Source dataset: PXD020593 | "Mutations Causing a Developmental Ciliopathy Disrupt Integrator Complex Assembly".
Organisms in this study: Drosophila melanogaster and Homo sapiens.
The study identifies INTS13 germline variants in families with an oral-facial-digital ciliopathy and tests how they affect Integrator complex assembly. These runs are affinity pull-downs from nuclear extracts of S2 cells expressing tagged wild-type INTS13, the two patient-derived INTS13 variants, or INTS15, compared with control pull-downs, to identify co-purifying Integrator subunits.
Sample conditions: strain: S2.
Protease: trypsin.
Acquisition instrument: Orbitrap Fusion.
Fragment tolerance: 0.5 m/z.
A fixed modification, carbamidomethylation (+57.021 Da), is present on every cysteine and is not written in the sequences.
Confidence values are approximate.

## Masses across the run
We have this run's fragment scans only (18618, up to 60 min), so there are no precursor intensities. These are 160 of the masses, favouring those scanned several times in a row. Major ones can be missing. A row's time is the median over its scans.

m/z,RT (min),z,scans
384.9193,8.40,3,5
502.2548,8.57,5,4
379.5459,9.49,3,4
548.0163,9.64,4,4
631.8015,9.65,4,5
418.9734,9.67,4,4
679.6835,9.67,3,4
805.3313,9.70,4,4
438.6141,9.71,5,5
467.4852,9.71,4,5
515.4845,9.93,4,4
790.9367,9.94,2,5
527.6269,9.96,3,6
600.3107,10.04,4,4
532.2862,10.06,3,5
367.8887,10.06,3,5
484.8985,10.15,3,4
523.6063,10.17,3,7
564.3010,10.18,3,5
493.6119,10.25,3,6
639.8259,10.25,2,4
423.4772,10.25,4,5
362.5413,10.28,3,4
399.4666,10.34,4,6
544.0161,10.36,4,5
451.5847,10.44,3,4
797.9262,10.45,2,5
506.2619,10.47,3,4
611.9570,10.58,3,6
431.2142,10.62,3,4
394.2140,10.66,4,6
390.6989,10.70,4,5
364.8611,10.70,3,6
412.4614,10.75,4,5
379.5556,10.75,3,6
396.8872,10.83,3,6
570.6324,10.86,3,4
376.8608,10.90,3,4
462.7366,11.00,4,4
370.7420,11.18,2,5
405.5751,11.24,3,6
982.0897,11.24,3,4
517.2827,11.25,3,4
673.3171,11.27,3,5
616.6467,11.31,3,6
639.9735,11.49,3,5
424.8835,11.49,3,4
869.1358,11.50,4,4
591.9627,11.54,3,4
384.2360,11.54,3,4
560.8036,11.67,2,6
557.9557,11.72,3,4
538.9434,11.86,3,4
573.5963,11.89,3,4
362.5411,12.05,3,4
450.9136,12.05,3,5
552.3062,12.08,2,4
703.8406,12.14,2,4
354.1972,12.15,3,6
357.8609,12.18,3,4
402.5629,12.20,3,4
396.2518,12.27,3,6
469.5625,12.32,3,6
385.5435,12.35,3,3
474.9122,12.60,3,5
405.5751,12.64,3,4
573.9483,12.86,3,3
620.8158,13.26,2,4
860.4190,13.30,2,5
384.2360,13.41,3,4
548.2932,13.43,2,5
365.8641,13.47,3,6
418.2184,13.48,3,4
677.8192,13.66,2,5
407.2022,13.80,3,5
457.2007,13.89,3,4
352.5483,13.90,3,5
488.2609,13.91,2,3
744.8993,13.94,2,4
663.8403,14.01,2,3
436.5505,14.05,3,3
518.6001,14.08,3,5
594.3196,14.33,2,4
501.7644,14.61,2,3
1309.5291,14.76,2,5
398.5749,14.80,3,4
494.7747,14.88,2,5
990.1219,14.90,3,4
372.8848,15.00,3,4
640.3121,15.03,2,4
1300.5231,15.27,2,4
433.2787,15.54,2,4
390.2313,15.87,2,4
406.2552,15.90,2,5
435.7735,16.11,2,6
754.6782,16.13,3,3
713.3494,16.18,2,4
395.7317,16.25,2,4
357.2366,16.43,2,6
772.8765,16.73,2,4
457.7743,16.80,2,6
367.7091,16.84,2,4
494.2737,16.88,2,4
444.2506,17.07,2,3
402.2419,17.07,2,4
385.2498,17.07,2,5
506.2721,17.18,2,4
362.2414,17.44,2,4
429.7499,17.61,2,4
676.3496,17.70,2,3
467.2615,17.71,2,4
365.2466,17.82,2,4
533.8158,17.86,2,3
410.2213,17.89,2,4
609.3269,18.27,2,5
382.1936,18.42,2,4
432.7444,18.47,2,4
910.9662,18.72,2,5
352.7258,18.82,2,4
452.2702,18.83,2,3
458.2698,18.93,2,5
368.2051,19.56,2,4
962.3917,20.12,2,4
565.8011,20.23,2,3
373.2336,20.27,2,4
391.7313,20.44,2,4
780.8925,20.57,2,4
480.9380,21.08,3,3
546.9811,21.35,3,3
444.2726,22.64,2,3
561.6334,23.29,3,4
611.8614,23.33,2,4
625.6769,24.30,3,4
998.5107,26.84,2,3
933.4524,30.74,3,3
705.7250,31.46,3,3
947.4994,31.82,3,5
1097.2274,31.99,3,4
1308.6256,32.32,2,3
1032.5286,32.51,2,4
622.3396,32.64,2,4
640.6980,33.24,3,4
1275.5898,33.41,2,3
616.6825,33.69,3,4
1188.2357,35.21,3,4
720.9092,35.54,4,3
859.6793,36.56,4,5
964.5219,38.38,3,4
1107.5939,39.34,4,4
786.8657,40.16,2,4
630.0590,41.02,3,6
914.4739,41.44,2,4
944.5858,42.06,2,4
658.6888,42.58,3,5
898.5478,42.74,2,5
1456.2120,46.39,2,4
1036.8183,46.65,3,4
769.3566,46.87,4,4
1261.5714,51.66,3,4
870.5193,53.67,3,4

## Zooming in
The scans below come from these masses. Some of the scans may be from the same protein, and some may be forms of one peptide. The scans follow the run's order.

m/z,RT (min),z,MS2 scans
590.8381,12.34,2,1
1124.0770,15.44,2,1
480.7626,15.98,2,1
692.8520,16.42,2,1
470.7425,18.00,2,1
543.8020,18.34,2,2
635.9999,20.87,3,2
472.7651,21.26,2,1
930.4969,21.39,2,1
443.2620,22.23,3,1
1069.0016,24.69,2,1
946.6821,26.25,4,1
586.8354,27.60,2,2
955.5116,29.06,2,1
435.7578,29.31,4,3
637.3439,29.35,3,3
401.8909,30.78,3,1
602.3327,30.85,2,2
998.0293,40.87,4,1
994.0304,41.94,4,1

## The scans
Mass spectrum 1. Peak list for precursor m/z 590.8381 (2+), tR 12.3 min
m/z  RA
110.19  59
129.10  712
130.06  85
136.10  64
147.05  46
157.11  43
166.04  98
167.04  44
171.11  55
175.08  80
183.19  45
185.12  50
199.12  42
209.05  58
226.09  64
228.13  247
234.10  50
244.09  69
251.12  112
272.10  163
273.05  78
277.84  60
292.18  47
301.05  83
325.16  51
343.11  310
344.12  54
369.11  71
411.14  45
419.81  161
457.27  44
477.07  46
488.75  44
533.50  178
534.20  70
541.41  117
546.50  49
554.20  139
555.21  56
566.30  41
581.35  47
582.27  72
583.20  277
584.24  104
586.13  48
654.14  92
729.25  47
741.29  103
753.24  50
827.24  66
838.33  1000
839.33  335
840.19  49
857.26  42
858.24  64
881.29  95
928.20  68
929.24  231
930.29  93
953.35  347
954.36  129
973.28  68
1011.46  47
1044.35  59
Likeliest peptide: VKDPSAPPLTR, 0.99
From: Protein asunder (Asun, Q9VEX5)
Interpreted peaks:
| m/z | ion |
|---|---|
| 175.08 | y1 |
| 228.13 | b2 |
| 292.18 | y5++ |
| 325.16 | b3-H2O |
| 343.11 | b3 |
| 419.81 | y8++ |
| 541.41 | y10++ |
| 566.30 | y5-NH3 |
| 583.20 | y5 |
| 584.24 | y5 13C |
| 654.14 | y6 |
| 741.29 | y7 |
| 838.33 | y8 |
| 839.33 | y8 13C |
| 953.35 | y9 |
| 954.36 | y9 13C |

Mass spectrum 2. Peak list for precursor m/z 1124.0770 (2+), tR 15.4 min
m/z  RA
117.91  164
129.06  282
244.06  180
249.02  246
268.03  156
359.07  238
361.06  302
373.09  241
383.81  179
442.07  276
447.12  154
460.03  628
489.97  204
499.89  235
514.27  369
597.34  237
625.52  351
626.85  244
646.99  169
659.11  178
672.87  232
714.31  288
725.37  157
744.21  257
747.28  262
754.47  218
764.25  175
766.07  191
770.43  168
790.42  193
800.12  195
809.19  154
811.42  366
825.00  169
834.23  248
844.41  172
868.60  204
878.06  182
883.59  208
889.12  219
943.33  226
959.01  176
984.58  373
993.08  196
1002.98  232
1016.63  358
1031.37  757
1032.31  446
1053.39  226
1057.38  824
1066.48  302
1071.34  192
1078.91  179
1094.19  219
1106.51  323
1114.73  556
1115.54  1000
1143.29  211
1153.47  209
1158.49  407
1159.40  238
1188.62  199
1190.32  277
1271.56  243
Likeliest peptide: DKDTVTTGASITPNVKEESVR, 0.99
From: Protein asunder (Asun, Q9VEX5)
Interpreted peaks:
| m/z | ion |
|---|---|
| 244.06 | b2 |
| 359.07 | b3 |
| 361.06 | y3 |
| 442.07 | b4-H2O |
| 460.03 | b4 |
| 489.97 | y4 |
| 744.21 | b7-NH3 |
| 747.28 | y6 |
| 943.33 | y8-NH3 |
| 1057.38 | y9 |
| 1066.48 | y20++ |
| 1071.34 | b11-H2O |
| 1114.73 | precursor-H2O++ |
| 1158.49 | y10 |
| 1159.40 | y10 13C |
| 1190.32 | b12 |
| 1271.56 | y11 |

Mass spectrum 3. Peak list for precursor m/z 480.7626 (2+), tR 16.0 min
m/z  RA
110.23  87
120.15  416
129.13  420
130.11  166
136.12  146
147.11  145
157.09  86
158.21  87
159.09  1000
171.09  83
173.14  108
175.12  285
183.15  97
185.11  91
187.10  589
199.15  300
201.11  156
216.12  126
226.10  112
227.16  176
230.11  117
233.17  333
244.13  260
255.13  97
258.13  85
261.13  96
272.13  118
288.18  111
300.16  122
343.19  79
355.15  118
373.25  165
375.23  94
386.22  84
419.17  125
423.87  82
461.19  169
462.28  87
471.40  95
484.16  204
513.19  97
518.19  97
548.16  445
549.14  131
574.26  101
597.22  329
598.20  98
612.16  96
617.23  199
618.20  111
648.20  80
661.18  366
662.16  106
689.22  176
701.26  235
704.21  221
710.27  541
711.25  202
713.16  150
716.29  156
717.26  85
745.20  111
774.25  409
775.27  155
Likeliest peptide: SVLLEM(+15.99)PR, 0.99
From: Protein asunder (Asun, Q9VEX5)
Interpreted peaks:
| m/z | ion |
|---|---|
| 157.09 | y1-H2O |
| 159.09 | a2 |
| 175.12 | y1 |
| 187.10 | b2 |
| 272.13 | y2 or a3 |
| 300.16 | b3 |
| 419.17 | y3 |
| 548.16 | y4 |
| 549.14 | y4 13C |
| 661.18 | y5 |
| 662.16 | y5 13C |
| 689.22 | b6 |
| 774.25 | y6 |
| 775.27 | y6 13C |

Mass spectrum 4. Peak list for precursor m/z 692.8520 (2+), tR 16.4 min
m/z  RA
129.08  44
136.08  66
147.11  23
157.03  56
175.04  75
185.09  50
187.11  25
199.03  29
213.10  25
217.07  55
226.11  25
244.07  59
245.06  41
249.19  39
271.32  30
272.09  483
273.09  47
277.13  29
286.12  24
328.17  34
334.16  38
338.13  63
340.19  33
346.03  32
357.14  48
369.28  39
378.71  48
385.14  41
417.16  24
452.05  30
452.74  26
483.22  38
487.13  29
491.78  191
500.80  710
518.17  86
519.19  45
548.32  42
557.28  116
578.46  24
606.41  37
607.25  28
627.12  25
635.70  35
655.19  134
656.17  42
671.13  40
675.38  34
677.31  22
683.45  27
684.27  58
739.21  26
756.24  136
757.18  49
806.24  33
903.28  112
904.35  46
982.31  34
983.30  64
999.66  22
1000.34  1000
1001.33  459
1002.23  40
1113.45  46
Likeliest peptide: GDVLPFTHTNGAR, 0.99
From: Protein asunder (Asun, Q9VEX5)
Interpreted peaks:
| m/z | ion |
|---|---|
| 157.03 | y1-H2O |
| 175.04 | y1 |
| 244.07 | a3 |
| 272.09 | b3 |
| 286.12 | y3-NH3 |
| 357.14 | a4 |
| 385.14 | b4 |
| 417.16 | y4 |
| 491.78 | y9-H2O++ |
| 500.80 | y9++ |
| 518.17 | y5 |
| 557.28 | y10++ |
| 655.19 | y6 |
| 656.17 | y6 13C |
| 739.21 | y7-NH3 |
| 756.24 | y7 |
| 757.18 | y7 13C |
| 903.28 | y8 |
| 904.35 | y8 13C |
| 982.31 | y9-H2O |
| 983.30 | y9-NH3 |
| 1000.34 | y9 |
| 1001.33 | y9 13C |
| 1113.45 | y10 |

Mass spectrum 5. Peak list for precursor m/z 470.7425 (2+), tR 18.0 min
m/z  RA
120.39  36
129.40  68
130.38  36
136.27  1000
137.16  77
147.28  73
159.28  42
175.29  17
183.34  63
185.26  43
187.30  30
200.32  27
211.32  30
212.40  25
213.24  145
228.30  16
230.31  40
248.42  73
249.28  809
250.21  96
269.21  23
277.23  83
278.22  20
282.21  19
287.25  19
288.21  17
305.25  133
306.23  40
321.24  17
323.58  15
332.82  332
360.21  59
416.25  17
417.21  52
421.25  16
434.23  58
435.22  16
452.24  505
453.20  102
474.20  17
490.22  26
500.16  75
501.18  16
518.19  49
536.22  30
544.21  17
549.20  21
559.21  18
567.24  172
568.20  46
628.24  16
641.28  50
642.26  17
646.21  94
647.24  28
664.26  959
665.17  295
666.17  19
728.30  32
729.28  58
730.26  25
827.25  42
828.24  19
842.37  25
Likeliest peptide: LYPDFGTK, 0.99
From: Protein asunder (Asun, Q9VEX5)
Interpreted peaks:
| m/z | ion |
|---|---|
| 136.27 | imm(Y) |
| 147.28 | y1 |
| 230.31 | y2-H2O |
| 248.42 | y2 |
| 249.28 | a2 |
| 277.23 | b2 |
| 305.25 | y3 |
| 332.82 | y6++ |
| 434.23 | y4-H2O |
| 452.24 | y4 |
| 453.20 | y4 13C |
| 567.24 | y5 |
| 568.20 | y5 13C |
| 664.26 | y6 |
| 665.17 | y6 13C |

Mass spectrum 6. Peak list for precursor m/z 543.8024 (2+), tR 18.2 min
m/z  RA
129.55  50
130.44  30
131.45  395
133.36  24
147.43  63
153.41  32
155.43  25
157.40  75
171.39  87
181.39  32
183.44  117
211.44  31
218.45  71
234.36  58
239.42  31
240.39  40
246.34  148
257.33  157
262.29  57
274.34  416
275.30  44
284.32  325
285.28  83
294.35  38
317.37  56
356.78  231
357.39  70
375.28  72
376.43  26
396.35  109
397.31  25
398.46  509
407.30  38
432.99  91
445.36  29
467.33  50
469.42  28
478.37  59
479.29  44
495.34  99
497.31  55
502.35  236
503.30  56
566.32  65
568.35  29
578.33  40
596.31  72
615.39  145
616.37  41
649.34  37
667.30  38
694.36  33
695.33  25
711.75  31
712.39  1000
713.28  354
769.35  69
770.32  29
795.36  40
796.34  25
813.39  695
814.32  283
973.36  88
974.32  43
Likeliest peptide: LCTPLGQVAK, 0.99
From: Protein asunder (Asun, Q9VEX5)
Interpreted peaks:
| m/z | ion |
|---|---|
| 246.34 | a2 |
| 274.34 | b2 |
| 317.37 | y3 |
| 356.78 | y7++ |
| 375.28 | b3 |
| 376.43 | b3 13C |
| 398.46 | y8-H2O++ |
| 445.36 | y4 |
| 502.35 | y5 |
| 503.30 | y5 13C |
| 615.39 | y6 |
| 616.37 | y6 13C |
| 712.39 | y7 |
| 713.28 | y7 13C |
| 813.39 | y8 |
| 814.32 | y8 13C |
| 973.36 | y9 |
| 974.32 | y9 13C |

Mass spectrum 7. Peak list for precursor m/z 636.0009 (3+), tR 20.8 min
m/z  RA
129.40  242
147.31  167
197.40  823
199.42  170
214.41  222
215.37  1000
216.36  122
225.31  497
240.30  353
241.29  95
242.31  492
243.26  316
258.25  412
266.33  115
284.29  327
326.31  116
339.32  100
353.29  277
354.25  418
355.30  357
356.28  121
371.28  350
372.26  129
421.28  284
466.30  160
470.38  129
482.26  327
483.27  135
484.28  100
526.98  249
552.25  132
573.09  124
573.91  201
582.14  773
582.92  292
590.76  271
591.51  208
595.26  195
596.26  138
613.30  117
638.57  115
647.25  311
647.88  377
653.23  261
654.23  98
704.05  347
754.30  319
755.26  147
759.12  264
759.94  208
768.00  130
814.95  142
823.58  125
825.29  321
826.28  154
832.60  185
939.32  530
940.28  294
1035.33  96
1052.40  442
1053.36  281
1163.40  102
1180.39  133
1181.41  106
Likeliest peptide: ELEQLIQLNATTMHHK, 0.99
From: Protein asunder (Asun, Q9VEX5)
Interpreted peaks:
| m/z | ion |
|---|---|
| 284.29 | y2 |
| 421.28 | y3 |
| 470.38 | y8++ |
| 482.26 | b4-H2O |
| 483.27 | b4-H2O 13C |
| 526.98 | y9++ |
| 552.25 | y4 |
| 590.76 | y10++ |
| 595.26 | b5-H2O |
| 613.30 | b5 |
| 647.25 | y11++ |
| 653.23 | y5 |
| 654.23 | y5 13C |
| 704.05 | y12++ |
| 754.30 | y6 |
| 755.26 | y6 13C |
| 768.00 | y13++ |
| 825.29 | y7 |
| 826.28 | y7 13C |
| 832.60 | y14++ |
| 939.32 | y8 |
| 940.28 | y8 13C |
| 1052.40 | y9 |
| 1053.36 | y9 13C |
| 1180.39 | y10 |
| 1181.41 | y10 13C |

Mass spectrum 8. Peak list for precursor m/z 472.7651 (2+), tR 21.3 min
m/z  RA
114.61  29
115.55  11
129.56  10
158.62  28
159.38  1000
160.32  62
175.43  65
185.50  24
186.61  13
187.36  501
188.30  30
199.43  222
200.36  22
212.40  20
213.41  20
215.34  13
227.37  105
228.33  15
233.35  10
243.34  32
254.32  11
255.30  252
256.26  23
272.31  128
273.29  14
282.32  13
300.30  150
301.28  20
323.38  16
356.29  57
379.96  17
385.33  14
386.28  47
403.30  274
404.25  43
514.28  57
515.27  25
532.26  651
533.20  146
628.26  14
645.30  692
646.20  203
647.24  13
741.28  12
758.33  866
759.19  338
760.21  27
Against scan 3, this peptide measures about 16.00 Da lighter. Recurring here: scan 3's b2, b3 and y1. Shifted by that mass: scan 3's y3 to 403.30, y4 to 532.26, y5 to 645.30, y6 to 758.33.
Likeliest peptide: SVLLEMPR, 0.99
From: Protein asunder (Asun, Q9VEX5)
Interpreted peaks:
| m/z | ion |
|---|---|
| 159.38 | a2 |
| 175.43 | y1 |
| 187.36 | b2 |
| 255.30 | y2-NH3 |
| 272.31 | y2 or a3 |
| 300.30 | b3 |
| 386.28 | y3-NH3 |
| 403.30 | y3 |
| 404.25 | y3 13C |
| 514.28 | y4-H2O |
| 532.26 | y4 |
| 533.20 | y4 13C |
| 645.30 | y5 |
| 646.20 | y5 13C |
| 758.33 | y6 |
| 759.19 | y6 13C |

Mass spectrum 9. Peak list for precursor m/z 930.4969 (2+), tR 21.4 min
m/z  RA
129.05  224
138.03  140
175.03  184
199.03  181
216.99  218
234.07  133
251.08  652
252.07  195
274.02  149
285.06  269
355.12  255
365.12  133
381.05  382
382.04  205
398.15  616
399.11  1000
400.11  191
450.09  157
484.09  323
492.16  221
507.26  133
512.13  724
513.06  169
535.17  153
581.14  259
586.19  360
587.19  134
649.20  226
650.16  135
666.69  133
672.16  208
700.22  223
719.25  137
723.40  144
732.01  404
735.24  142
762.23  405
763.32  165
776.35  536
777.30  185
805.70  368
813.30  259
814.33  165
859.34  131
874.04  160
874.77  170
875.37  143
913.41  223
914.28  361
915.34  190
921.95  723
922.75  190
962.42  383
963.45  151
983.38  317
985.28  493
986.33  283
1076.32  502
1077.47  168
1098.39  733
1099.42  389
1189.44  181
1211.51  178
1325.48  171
Likeliest peptide: LHFHNIIATLNPNAER, 0.99
From: Glutaminyl-peptide cyclotransferase (isoQC, Q86PD7)
Interpreted peaks:
| m/z | ion |
|---|---|
| 175.03 | y1 |
| 251.08 | b2 |
| 398.15 | b3 |
| 507.26 | a4 |
| 535.17 | b4 |
| 586.19 | y5 |
| 587.19 | y5 13C |
| 649.20 | b5 |
| 700.22 | y6 |
| 732.01 | y13++ |
| 762.23 | b6 |
| 763.32 | b6 13C |
| 805.70 | y14++ |
| 813.30 | y7 |
| 814.33 | y7 13C |
| 874.04 | y15++ |
| 875.37 | b7 |
| 914.28 | y8 |
| 915.34 | y8 13C |
| 985.28 | y9 |
| 986.33 | y9 13C |
| 1098.39 | y10 |
| 1099.42 | y10 13C |
| 1211.51 | y11 |
| 1325.48 | y12 |

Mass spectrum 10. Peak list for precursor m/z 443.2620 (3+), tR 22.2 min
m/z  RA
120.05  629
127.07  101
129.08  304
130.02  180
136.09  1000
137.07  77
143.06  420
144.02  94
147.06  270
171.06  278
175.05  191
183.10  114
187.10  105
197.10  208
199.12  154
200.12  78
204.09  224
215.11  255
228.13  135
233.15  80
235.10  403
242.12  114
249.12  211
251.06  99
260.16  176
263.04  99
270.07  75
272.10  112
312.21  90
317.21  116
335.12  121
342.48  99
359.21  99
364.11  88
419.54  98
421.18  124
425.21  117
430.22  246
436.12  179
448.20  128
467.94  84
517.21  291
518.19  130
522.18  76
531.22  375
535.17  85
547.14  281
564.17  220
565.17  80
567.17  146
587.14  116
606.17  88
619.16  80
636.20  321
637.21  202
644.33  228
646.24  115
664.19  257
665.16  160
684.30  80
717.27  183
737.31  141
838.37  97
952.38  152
Likeliest peptide: VYLNTGIHLLGK, 0.99
From: IP04911p (Q4QPW1)
Interpreted peaks:
| m/z | ion |
|---|---|
| 129.08 | y1-H2O |
| 136.09 | imm(Y) |
| 147.06 | y1 |
| 187.10 | y2-NH3 |
| 204.09 | y2 |
| 235.10 | a2 |
| 263.04 | b2 |
| 317.21 | y3 |
| 430.22 | y4 |
| 567.17 | y5 |
| 737.31 | y7 |
| 838.37 | y8 |
| 952.38 | y9 |

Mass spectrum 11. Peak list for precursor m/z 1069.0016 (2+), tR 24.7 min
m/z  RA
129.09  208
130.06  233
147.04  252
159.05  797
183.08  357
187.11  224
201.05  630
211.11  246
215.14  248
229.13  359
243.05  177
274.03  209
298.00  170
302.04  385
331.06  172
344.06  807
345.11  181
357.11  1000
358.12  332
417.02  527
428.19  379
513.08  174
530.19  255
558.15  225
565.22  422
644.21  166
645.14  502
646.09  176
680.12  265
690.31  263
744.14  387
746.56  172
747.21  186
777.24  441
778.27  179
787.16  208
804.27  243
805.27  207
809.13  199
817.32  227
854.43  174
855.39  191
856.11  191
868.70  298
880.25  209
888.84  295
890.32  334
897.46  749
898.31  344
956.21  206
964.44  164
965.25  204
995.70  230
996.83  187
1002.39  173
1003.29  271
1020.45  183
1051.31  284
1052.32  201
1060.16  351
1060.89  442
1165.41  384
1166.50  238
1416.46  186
Likeliest peptide: DLDWDVEVNSFHDHAPIK, 0.99
From: Glutaminyl-peptide cyclotransferase (isoQC, Q86PD7)
Interpreted peaks:
| m/z | ion |
|---|---|
| 130.06 | y1-NH3 |
| 147.04 | y1 |
| 159.05 | imm(W) |
| 201.05 | a2 |
| 211.11 | b2-H2O |
| 229.13 | b2 |
| 243.05 | y2-NH3 |
| 344.06 | b3 |
| 357.11 | y3 |
| 358.12 | y3 13C |
| 428.19 | y4 |
| 513.08 | b4-NH3 |
| 530.19 | b4 |
| 565.22 | y5 |
| 645.14 | b5 |
| 646.09 | b5 13C |
| 680.12 | y6 |
| 744.14 | b6 |
| 804.27 | y14++ |
| 817.32 | y7 |
| 897.46 | y15++ |
| 964.44 | y8 |
| 1002.39 | y17-H2O++ |
| 1051.31 | y9 |
| 1052.32 | y9 13C |
| 1060.16 | precursor-H2O++ |
| 1060.89 | precursor-NH3++ |
| 1165.41 | y10 |
| 1166.50 | y10 13C |

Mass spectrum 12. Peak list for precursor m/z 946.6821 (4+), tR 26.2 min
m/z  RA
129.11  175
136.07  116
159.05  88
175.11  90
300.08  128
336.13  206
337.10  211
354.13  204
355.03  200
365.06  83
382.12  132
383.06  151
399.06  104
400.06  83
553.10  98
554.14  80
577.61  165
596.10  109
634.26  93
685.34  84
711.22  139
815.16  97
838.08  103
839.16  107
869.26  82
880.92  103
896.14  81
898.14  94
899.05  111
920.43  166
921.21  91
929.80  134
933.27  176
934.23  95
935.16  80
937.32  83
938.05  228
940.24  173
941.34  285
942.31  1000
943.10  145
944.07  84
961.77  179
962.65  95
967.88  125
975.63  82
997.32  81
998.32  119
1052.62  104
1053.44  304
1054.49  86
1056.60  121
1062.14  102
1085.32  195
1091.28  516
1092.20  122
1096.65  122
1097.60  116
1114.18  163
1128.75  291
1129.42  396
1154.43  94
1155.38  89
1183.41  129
Likeliest peptide: unidentified

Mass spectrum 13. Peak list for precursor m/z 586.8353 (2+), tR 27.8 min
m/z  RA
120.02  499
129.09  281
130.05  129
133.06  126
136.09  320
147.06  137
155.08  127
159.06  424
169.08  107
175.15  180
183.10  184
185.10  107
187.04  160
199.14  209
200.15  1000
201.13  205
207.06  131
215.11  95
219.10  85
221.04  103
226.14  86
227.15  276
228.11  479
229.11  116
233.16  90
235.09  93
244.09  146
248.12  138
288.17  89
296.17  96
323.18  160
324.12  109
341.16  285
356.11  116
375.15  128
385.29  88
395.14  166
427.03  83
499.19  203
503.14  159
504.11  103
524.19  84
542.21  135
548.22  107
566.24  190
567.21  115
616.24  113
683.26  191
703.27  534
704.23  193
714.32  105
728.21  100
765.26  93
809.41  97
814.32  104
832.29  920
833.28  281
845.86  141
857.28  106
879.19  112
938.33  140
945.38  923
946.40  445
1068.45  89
Likeliest peptide: NLLESLQSLR, 0.99
From: Protein asunder (Asun, Q9VEX5)
Interpreted peaks:
| m/z | ion |
|---|---|
| 200.15 | a2 |
| 228.11 | b2 |
| 288.17 | y2 |
| 323.18 | b3-H2O |
| 341.16 | b3 |
| 375.15 | y3 |
| 503.14 | y4 |
| 616.24 | y5 |
| 703.27 | y6 |
| 704.23 | y6 13C |
| 814.32 | y7-H2O |
| 832.29 | y7 |
| 833.28 | y7 13C |
| 945.38 | y8 |
| 946.40 | y8 13C |

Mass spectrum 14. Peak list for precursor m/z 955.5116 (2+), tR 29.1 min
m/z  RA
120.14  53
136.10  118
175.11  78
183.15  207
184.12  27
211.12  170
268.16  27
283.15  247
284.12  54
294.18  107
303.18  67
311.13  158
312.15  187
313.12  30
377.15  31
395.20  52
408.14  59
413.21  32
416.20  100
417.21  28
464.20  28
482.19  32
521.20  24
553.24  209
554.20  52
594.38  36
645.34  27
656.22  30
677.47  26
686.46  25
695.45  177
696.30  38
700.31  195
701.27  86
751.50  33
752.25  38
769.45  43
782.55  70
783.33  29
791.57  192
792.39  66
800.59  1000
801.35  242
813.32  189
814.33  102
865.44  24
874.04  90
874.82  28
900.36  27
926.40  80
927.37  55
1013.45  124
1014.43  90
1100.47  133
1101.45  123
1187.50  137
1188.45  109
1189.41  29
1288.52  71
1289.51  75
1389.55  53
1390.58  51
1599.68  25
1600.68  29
Likeliest peptide: YFPLTTSSSILFHLQR, 0.99
From: Protein asunder (Asun, Q9VEX5)
Interpreted peaks:
| m/z | ion |
|---|---|
| 175.11 | y1 |
| 283.15 | a2 |
| 303.18 | y2 |
| 311.13 | b2 |
| 408.14 | b3 |
| 416.20 | y3 |
| 417.21 | y3 13C |
| 521.20 | b4 |
| 553.24 | y4 |
| 554.20 | y4 13C |
| 695.45 | y12++ |
| 700.31 | y5 |
| 701.27 | y5 13C |
| 791.57 | y14-H2O++ |
| 800.59 | y14++ |
| 813.32 | y6 |
| 814.33 | y6 13C |
| 874.04 | y15++ |
| 926.40 | y7 |
| 927.37 | y7 13C |
| 1013.45 | y8 |
| 1014.43 | y8 13C |
| 1100.47 | y9 |
| 1187.50 | y10 |
| 1188.45 | y10 13C |
| 1288.52 | y11 |
| 1389.55 | y12 |
| 1390.58 | y12 13C |
| 1599.68 | y14 |
| 1600.68 | y14 13C |

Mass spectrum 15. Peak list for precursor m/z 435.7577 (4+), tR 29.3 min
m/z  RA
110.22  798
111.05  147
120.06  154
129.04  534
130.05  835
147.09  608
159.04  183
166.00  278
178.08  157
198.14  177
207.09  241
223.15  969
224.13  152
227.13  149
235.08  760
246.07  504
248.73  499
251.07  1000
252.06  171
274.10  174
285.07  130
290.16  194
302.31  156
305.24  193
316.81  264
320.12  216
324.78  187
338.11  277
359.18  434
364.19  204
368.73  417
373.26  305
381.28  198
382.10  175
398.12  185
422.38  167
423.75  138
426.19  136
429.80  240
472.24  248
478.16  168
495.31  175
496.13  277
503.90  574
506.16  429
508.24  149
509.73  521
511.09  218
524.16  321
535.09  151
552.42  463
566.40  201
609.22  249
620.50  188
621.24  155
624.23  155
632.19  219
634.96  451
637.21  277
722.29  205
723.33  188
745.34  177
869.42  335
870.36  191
Likeliest peptide: HISWLPHFLHLLVK, 0.99
From: Protein asunder (Asun, Q9VEX5)
Interpreted peaks:
| m/z | ion |
|---|---|
| 120.06 | imm(F) |
| 129.04 | y1-H2O |
| 147.09 | y1 |
| 159.04 | imm(W) |
| 223.15 | a2 |
| 246.07 | y2 |
| 251.07 | b2 |
| 305.24 | y5++ |
| 320.12 | b3-H2O |
| 338.11 | b3 |
| 359.18 | y3 |
| 368.73 | y9+++ |
| 472.24 | y4 |
| 496.13 | a4 |
| 503.90 | y8++ |
| 506.16 | b4-H2O |
| 509.73 | b8++ |
| 524.16 | b4 |
| 552.42 | y9++ |
| 566.40 | b9++ |
| 609.22 | y5 or a5 |
| 634.96 | b10++ |
| 637.21 | b5 |
| 722.29 | y6 |
| 745.34 | y12++ |
| 869.42 | y7 |
| 870.36 | y7 13C |

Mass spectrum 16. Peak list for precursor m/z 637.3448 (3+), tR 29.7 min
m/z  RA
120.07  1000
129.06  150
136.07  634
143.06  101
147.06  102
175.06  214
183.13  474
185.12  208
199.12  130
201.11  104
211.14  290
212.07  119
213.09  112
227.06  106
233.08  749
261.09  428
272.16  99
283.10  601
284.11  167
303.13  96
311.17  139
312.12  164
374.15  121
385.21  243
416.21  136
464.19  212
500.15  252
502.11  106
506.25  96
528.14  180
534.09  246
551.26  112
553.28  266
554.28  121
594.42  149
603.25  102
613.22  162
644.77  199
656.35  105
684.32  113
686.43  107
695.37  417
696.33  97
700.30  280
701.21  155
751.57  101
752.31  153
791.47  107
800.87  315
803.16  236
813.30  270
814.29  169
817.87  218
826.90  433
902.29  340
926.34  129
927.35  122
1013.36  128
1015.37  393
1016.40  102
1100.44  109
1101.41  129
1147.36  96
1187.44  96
Same neutral mass as scan 14, at another charge. Shared peaks include that scan's y5, y6, y7, y8, y9, y10, y12++ and y14++.
Likeliest peptide: YFPLTTSSSILFHLQR, 0.99
From: Protein asunder (Asun, Q9VEX5)
Interpreted peaks:
| m/z | ion |
|---|---|
| 120.07 | imm(F) |
| 136.07 | imm(Y) |
| 175.06 | y1 |
| 261.09 | b4++ |
| 283.10 | a2 |
| 303.13 | y2 |
| 311.17 | b2 |
| 416.21 | y3 |
| 464.19 | y12+++ or y7++ |
| 534.09 | y14+++ |
| 551.26 | y9++ |
| 553.28 | y4 |
| 554.28 | y4 13C |
| 594.42 | y10++ |
| 644.77 | y11++ |
| 695.37 | y12++ |
| 700.30 | y5 |
| 701.21 | y5 13C |
| 752.31 | y13++ |
| 800.87 | y14++ |
| 813.30 | y6 |
| 814.29 | y6 13C |
| 926.34 | y7 |
| 1013.36 | y8 |
| 1100.44 | y9 |
| 1187.44 | y10 |

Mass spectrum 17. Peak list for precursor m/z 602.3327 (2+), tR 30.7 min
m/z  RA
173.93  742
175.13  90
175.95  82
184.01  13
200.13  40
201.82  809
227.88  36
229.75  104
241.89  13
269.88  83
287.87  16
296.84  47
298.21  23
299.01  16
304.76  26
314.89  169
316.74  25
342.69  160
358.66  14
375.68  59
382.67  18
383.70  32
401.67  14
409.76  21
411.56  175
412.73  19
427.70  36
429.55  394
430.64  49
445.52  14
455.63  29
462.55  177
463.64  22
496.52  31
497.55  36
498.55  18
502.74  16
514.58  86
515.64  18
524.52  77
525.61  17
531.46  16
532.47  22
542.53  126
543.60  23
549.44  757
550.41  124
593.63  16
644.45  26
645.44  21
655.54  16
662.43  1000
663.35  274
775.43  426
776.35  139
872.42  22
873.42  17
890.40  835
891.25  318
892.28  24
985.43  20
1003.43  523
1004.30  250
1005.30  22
Likeliest peptide: SLLDIISSAER, 0.99
From: Protein asunder (Asun, Q9VEX5)
Interpreted peaks:
| m/z | ion |
|---|---|
| 411.56 | b4-H2O |
| 412.73 | b4-H2O 13C |
| 429.55 | b4 |
| 430.64 | b4 13C |
| 462.55 | y4 |
| 463.64 | y4 13C |
| 524.52 | b5-H2O |
| 525.61 | b5-H2O 13C |
| 532.47 | y5-NH3 |
| 542.53 | b5 |
| 543.60 | b5 13C |
| 549.44 | y5 |
| 550.41 | y5 13C |
| 644.45 | y6-H2O |
| 655.54 | b6 |
| 662.43 | y6 |
| 663.35 | y6 13C |
| 775.43 | y7 |
| 776.35 | y7 13C |
| 890.40 | y8 |
| 891.25 | y8 13C |
| 1003.43 | y9 |
| 1004.30 | y9 13C |

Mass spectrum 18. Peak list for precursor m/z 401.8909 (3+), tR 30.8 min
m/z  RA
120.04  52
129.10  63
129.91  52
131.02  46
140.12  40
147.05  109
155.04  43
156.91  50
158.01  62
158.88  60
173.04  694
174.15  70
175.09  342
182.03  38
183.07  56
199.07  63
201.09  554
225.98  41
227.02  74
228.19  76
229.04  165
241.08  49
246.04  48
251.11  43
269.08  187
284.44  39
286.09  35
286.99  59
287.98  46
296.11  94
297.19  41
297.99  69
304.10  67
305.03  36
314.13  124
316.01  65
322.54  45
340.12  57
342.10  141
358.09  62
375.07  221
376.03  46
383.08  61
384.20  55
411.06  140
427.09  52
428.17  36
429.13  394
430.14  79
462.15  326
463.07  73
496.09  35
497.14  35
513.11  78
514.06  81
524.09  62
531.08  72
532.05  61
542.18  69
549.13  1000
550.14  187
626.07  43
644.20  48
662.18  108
The same neutral mass as scan 17, at another charge and at about the same time. Recurring here: that scan's b4, b5, y4, y5 and y6.
Likeliest peptide: SLLDIISSAER, 0.99
From: Protein asunder (Asun, Q9VEX5)
Interpreted peaks:
| m/z | ion |
|---|---|
| 173.04 | a2 |
| 175.09 | y1 |
| 201.09 | b2 |
| 296.11 | b3-H2O |
| 304.10 | y2 |
| 314.13 | b3 |
| 375.07 | y3 |
| 376.03 | y3 13C |
| 411.06 | b4-H2O |
| 429.13 | b4 |
| 430.14 | b4 13C |
| 462.15 | y4 |
| 463.07 | y4 13C |
| 542.18 | b5 |
| 549.13 | y5 |
| 550.14 | y5 13C |
| 662.18 | y6 |

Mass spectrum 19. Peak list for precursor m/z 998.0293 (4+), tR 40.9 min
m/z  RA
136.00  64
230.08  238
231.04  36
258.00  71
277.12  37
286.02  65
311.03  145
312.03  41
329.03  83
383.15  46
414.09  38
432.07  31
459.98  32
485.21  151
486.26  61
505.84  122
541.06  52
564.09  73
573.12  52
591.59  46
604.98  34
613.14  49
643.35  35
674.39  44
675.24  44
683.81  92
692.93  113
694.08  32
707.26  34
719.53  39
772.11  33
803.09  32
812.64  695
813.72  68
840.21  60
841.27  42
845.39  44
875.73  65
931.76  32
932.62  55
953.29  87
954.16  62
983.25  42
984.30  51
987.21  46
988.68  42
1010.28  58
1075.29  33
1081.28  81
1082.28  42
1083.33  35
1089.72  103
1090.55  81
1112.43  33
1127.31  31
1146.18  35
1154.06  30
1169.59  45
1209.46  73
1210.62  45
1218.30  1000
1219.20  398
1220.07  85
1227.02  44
Likeliest peptide: YM(+15.99)PGVEFLGATDSAVPCAMLLNLAQVLQEQLKPLKK, 0.98
From: Glutaminyl-peptide cyclotransferase (isoQC, Q86PD7)
Interpreted peaks:
| m/z | ion |
|---|---|
| 258.00 | y2-NH3 |
| 311.03 | b2 |
| 485.21 | y4 |
| 486.26 | y4 13C |
| 505.84 | b9++ |
| 564.09 | b5 |
| 692.93 | b13++ |
| 812.64 | y21+++ |
| 840.21 | b7 |
| 841.27 | b7 13C |
| 953.29 | b8 |
| 954.16 | b8 13C |
| 1010.28 | b9 |
| 1081.28 | b10 |
| 1082.28 | b10 13C |
| 1089.72 | y19++ |
| 1218.30 | y21++ |

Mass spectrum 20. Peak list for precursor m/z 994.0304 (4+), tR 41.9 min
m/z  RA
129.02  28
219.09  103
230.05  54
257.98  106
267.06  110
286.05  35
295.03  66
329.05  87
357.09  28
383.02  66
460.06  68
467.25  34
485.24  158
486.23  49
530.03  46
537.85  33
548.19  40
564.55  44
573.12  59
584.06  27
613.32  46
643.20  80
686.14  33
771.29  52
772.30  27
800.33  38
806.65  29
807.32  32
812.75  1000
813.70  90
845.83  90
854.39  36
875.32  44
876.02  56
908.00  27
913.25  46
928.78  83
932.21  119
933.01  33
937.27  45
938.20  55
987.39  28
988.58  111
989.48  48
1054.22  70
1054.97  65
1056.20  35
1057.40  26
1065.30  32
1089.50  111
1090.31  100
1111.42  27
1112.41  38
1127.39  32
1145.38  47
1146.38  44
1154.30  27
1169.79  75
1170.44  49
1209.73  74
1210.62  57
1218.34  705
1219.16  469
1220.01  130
Against scan 19, the neutral mass is about 16.00 Da lighter. The peaks in common include scan 19's y4, y19++, y21++ and y21+++. Moved by the same mass: that scan's b2 to 295.03, b5 to 548.19.
Likeliest peptide: YMPGVEFLGATDSAVPCAMLLNLAQVLQEQLKPLKK, 0.90
From: Glutaminyl-peptide cyclotransferase (isoQC, Q86PD7)
Interpreted peaks:
| m/z | ion |
|---|---|
| 267.06 | a2 |
| 295.03 | b2 |
| 485.24 | y4 |
| 486.23 | y4 13C |
| 548.19 | b5 |
| 812.75 | y21+++ |
| 845.83 | y22+++ |
| 932.21 | y16++ |
| 988.58 | y17++ |
| 1054.22 | y18++ |
| 1089.50 | y19++ |
| 1218.34 | y21++ |

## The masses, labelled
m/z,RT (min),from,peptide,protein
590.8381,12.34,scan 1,VKDPSAPPLTR,Asun
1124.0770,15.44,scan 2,DKDTVTTGASITPNVKEESVR,Asun
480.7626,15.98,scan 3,SVLLEM(+15.99)PR,Asun
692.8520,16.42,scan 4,GDVLPFTHTNGAR,Asun
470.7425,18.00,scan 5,LYPDFGTK,Asun
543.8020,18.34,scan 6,LCTPLGQVAK,Asun
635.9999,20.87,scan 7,ELEQLIQLNATTMHHK,Asun
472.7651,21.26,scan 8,SVLLEMPR,Asun
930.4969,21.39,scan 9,LHFHNIIATLNPNAER,isoQC
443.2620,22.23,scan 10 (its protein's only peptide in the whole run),VYLNTGIHLLGK,IP04911p (Q4QPW1) (rests on one peptide)
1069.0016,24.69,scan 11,DLDWDVEVNSFHDHAPIK,isoQC
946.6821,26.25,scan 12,no label,-
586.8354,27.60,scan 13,NLLESLQSLR,Asun
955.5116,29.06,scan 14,YFPLTTSSSILFHLQR,Asun
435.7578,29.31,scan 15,HISWLPHFLHLLVK,Asun
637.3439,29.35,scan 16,YFPLTTSSSILFHLQR,Asun
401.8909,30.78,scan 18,SLLDIISSAER,Asun
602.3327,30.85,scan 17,SLLDIISSAER,Asun
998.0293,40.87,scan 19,YM(+15.99)PGVEFLGATDSAVPCAMLLNLAQVLQEQLKPLKK,isoQC
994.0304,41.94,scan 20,YMPGVEFLGATDSAVPCAMLLNLAQVLQEQLKPLKK,isoQC

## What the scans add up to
- Scans 1, 2, 3, 4, 5, 6, 7, 8, 13, 14, 15, 16, 17 and 18: 11 peptides of Protein asunder (Asun, Q9VEX5). These scans cover residues 370-377, 443-453, 458-487, 512-524, 540-565, 627-637 and 650-688 of its 689 residues.
- Scans 9, 11, 19 and 20: 3 peptides of Glutaminyl-peptide cyclotransferase (isoQC, Q86PD7). These scans cover residues 95-112, 115-130 and 142-177 of its 354 residues.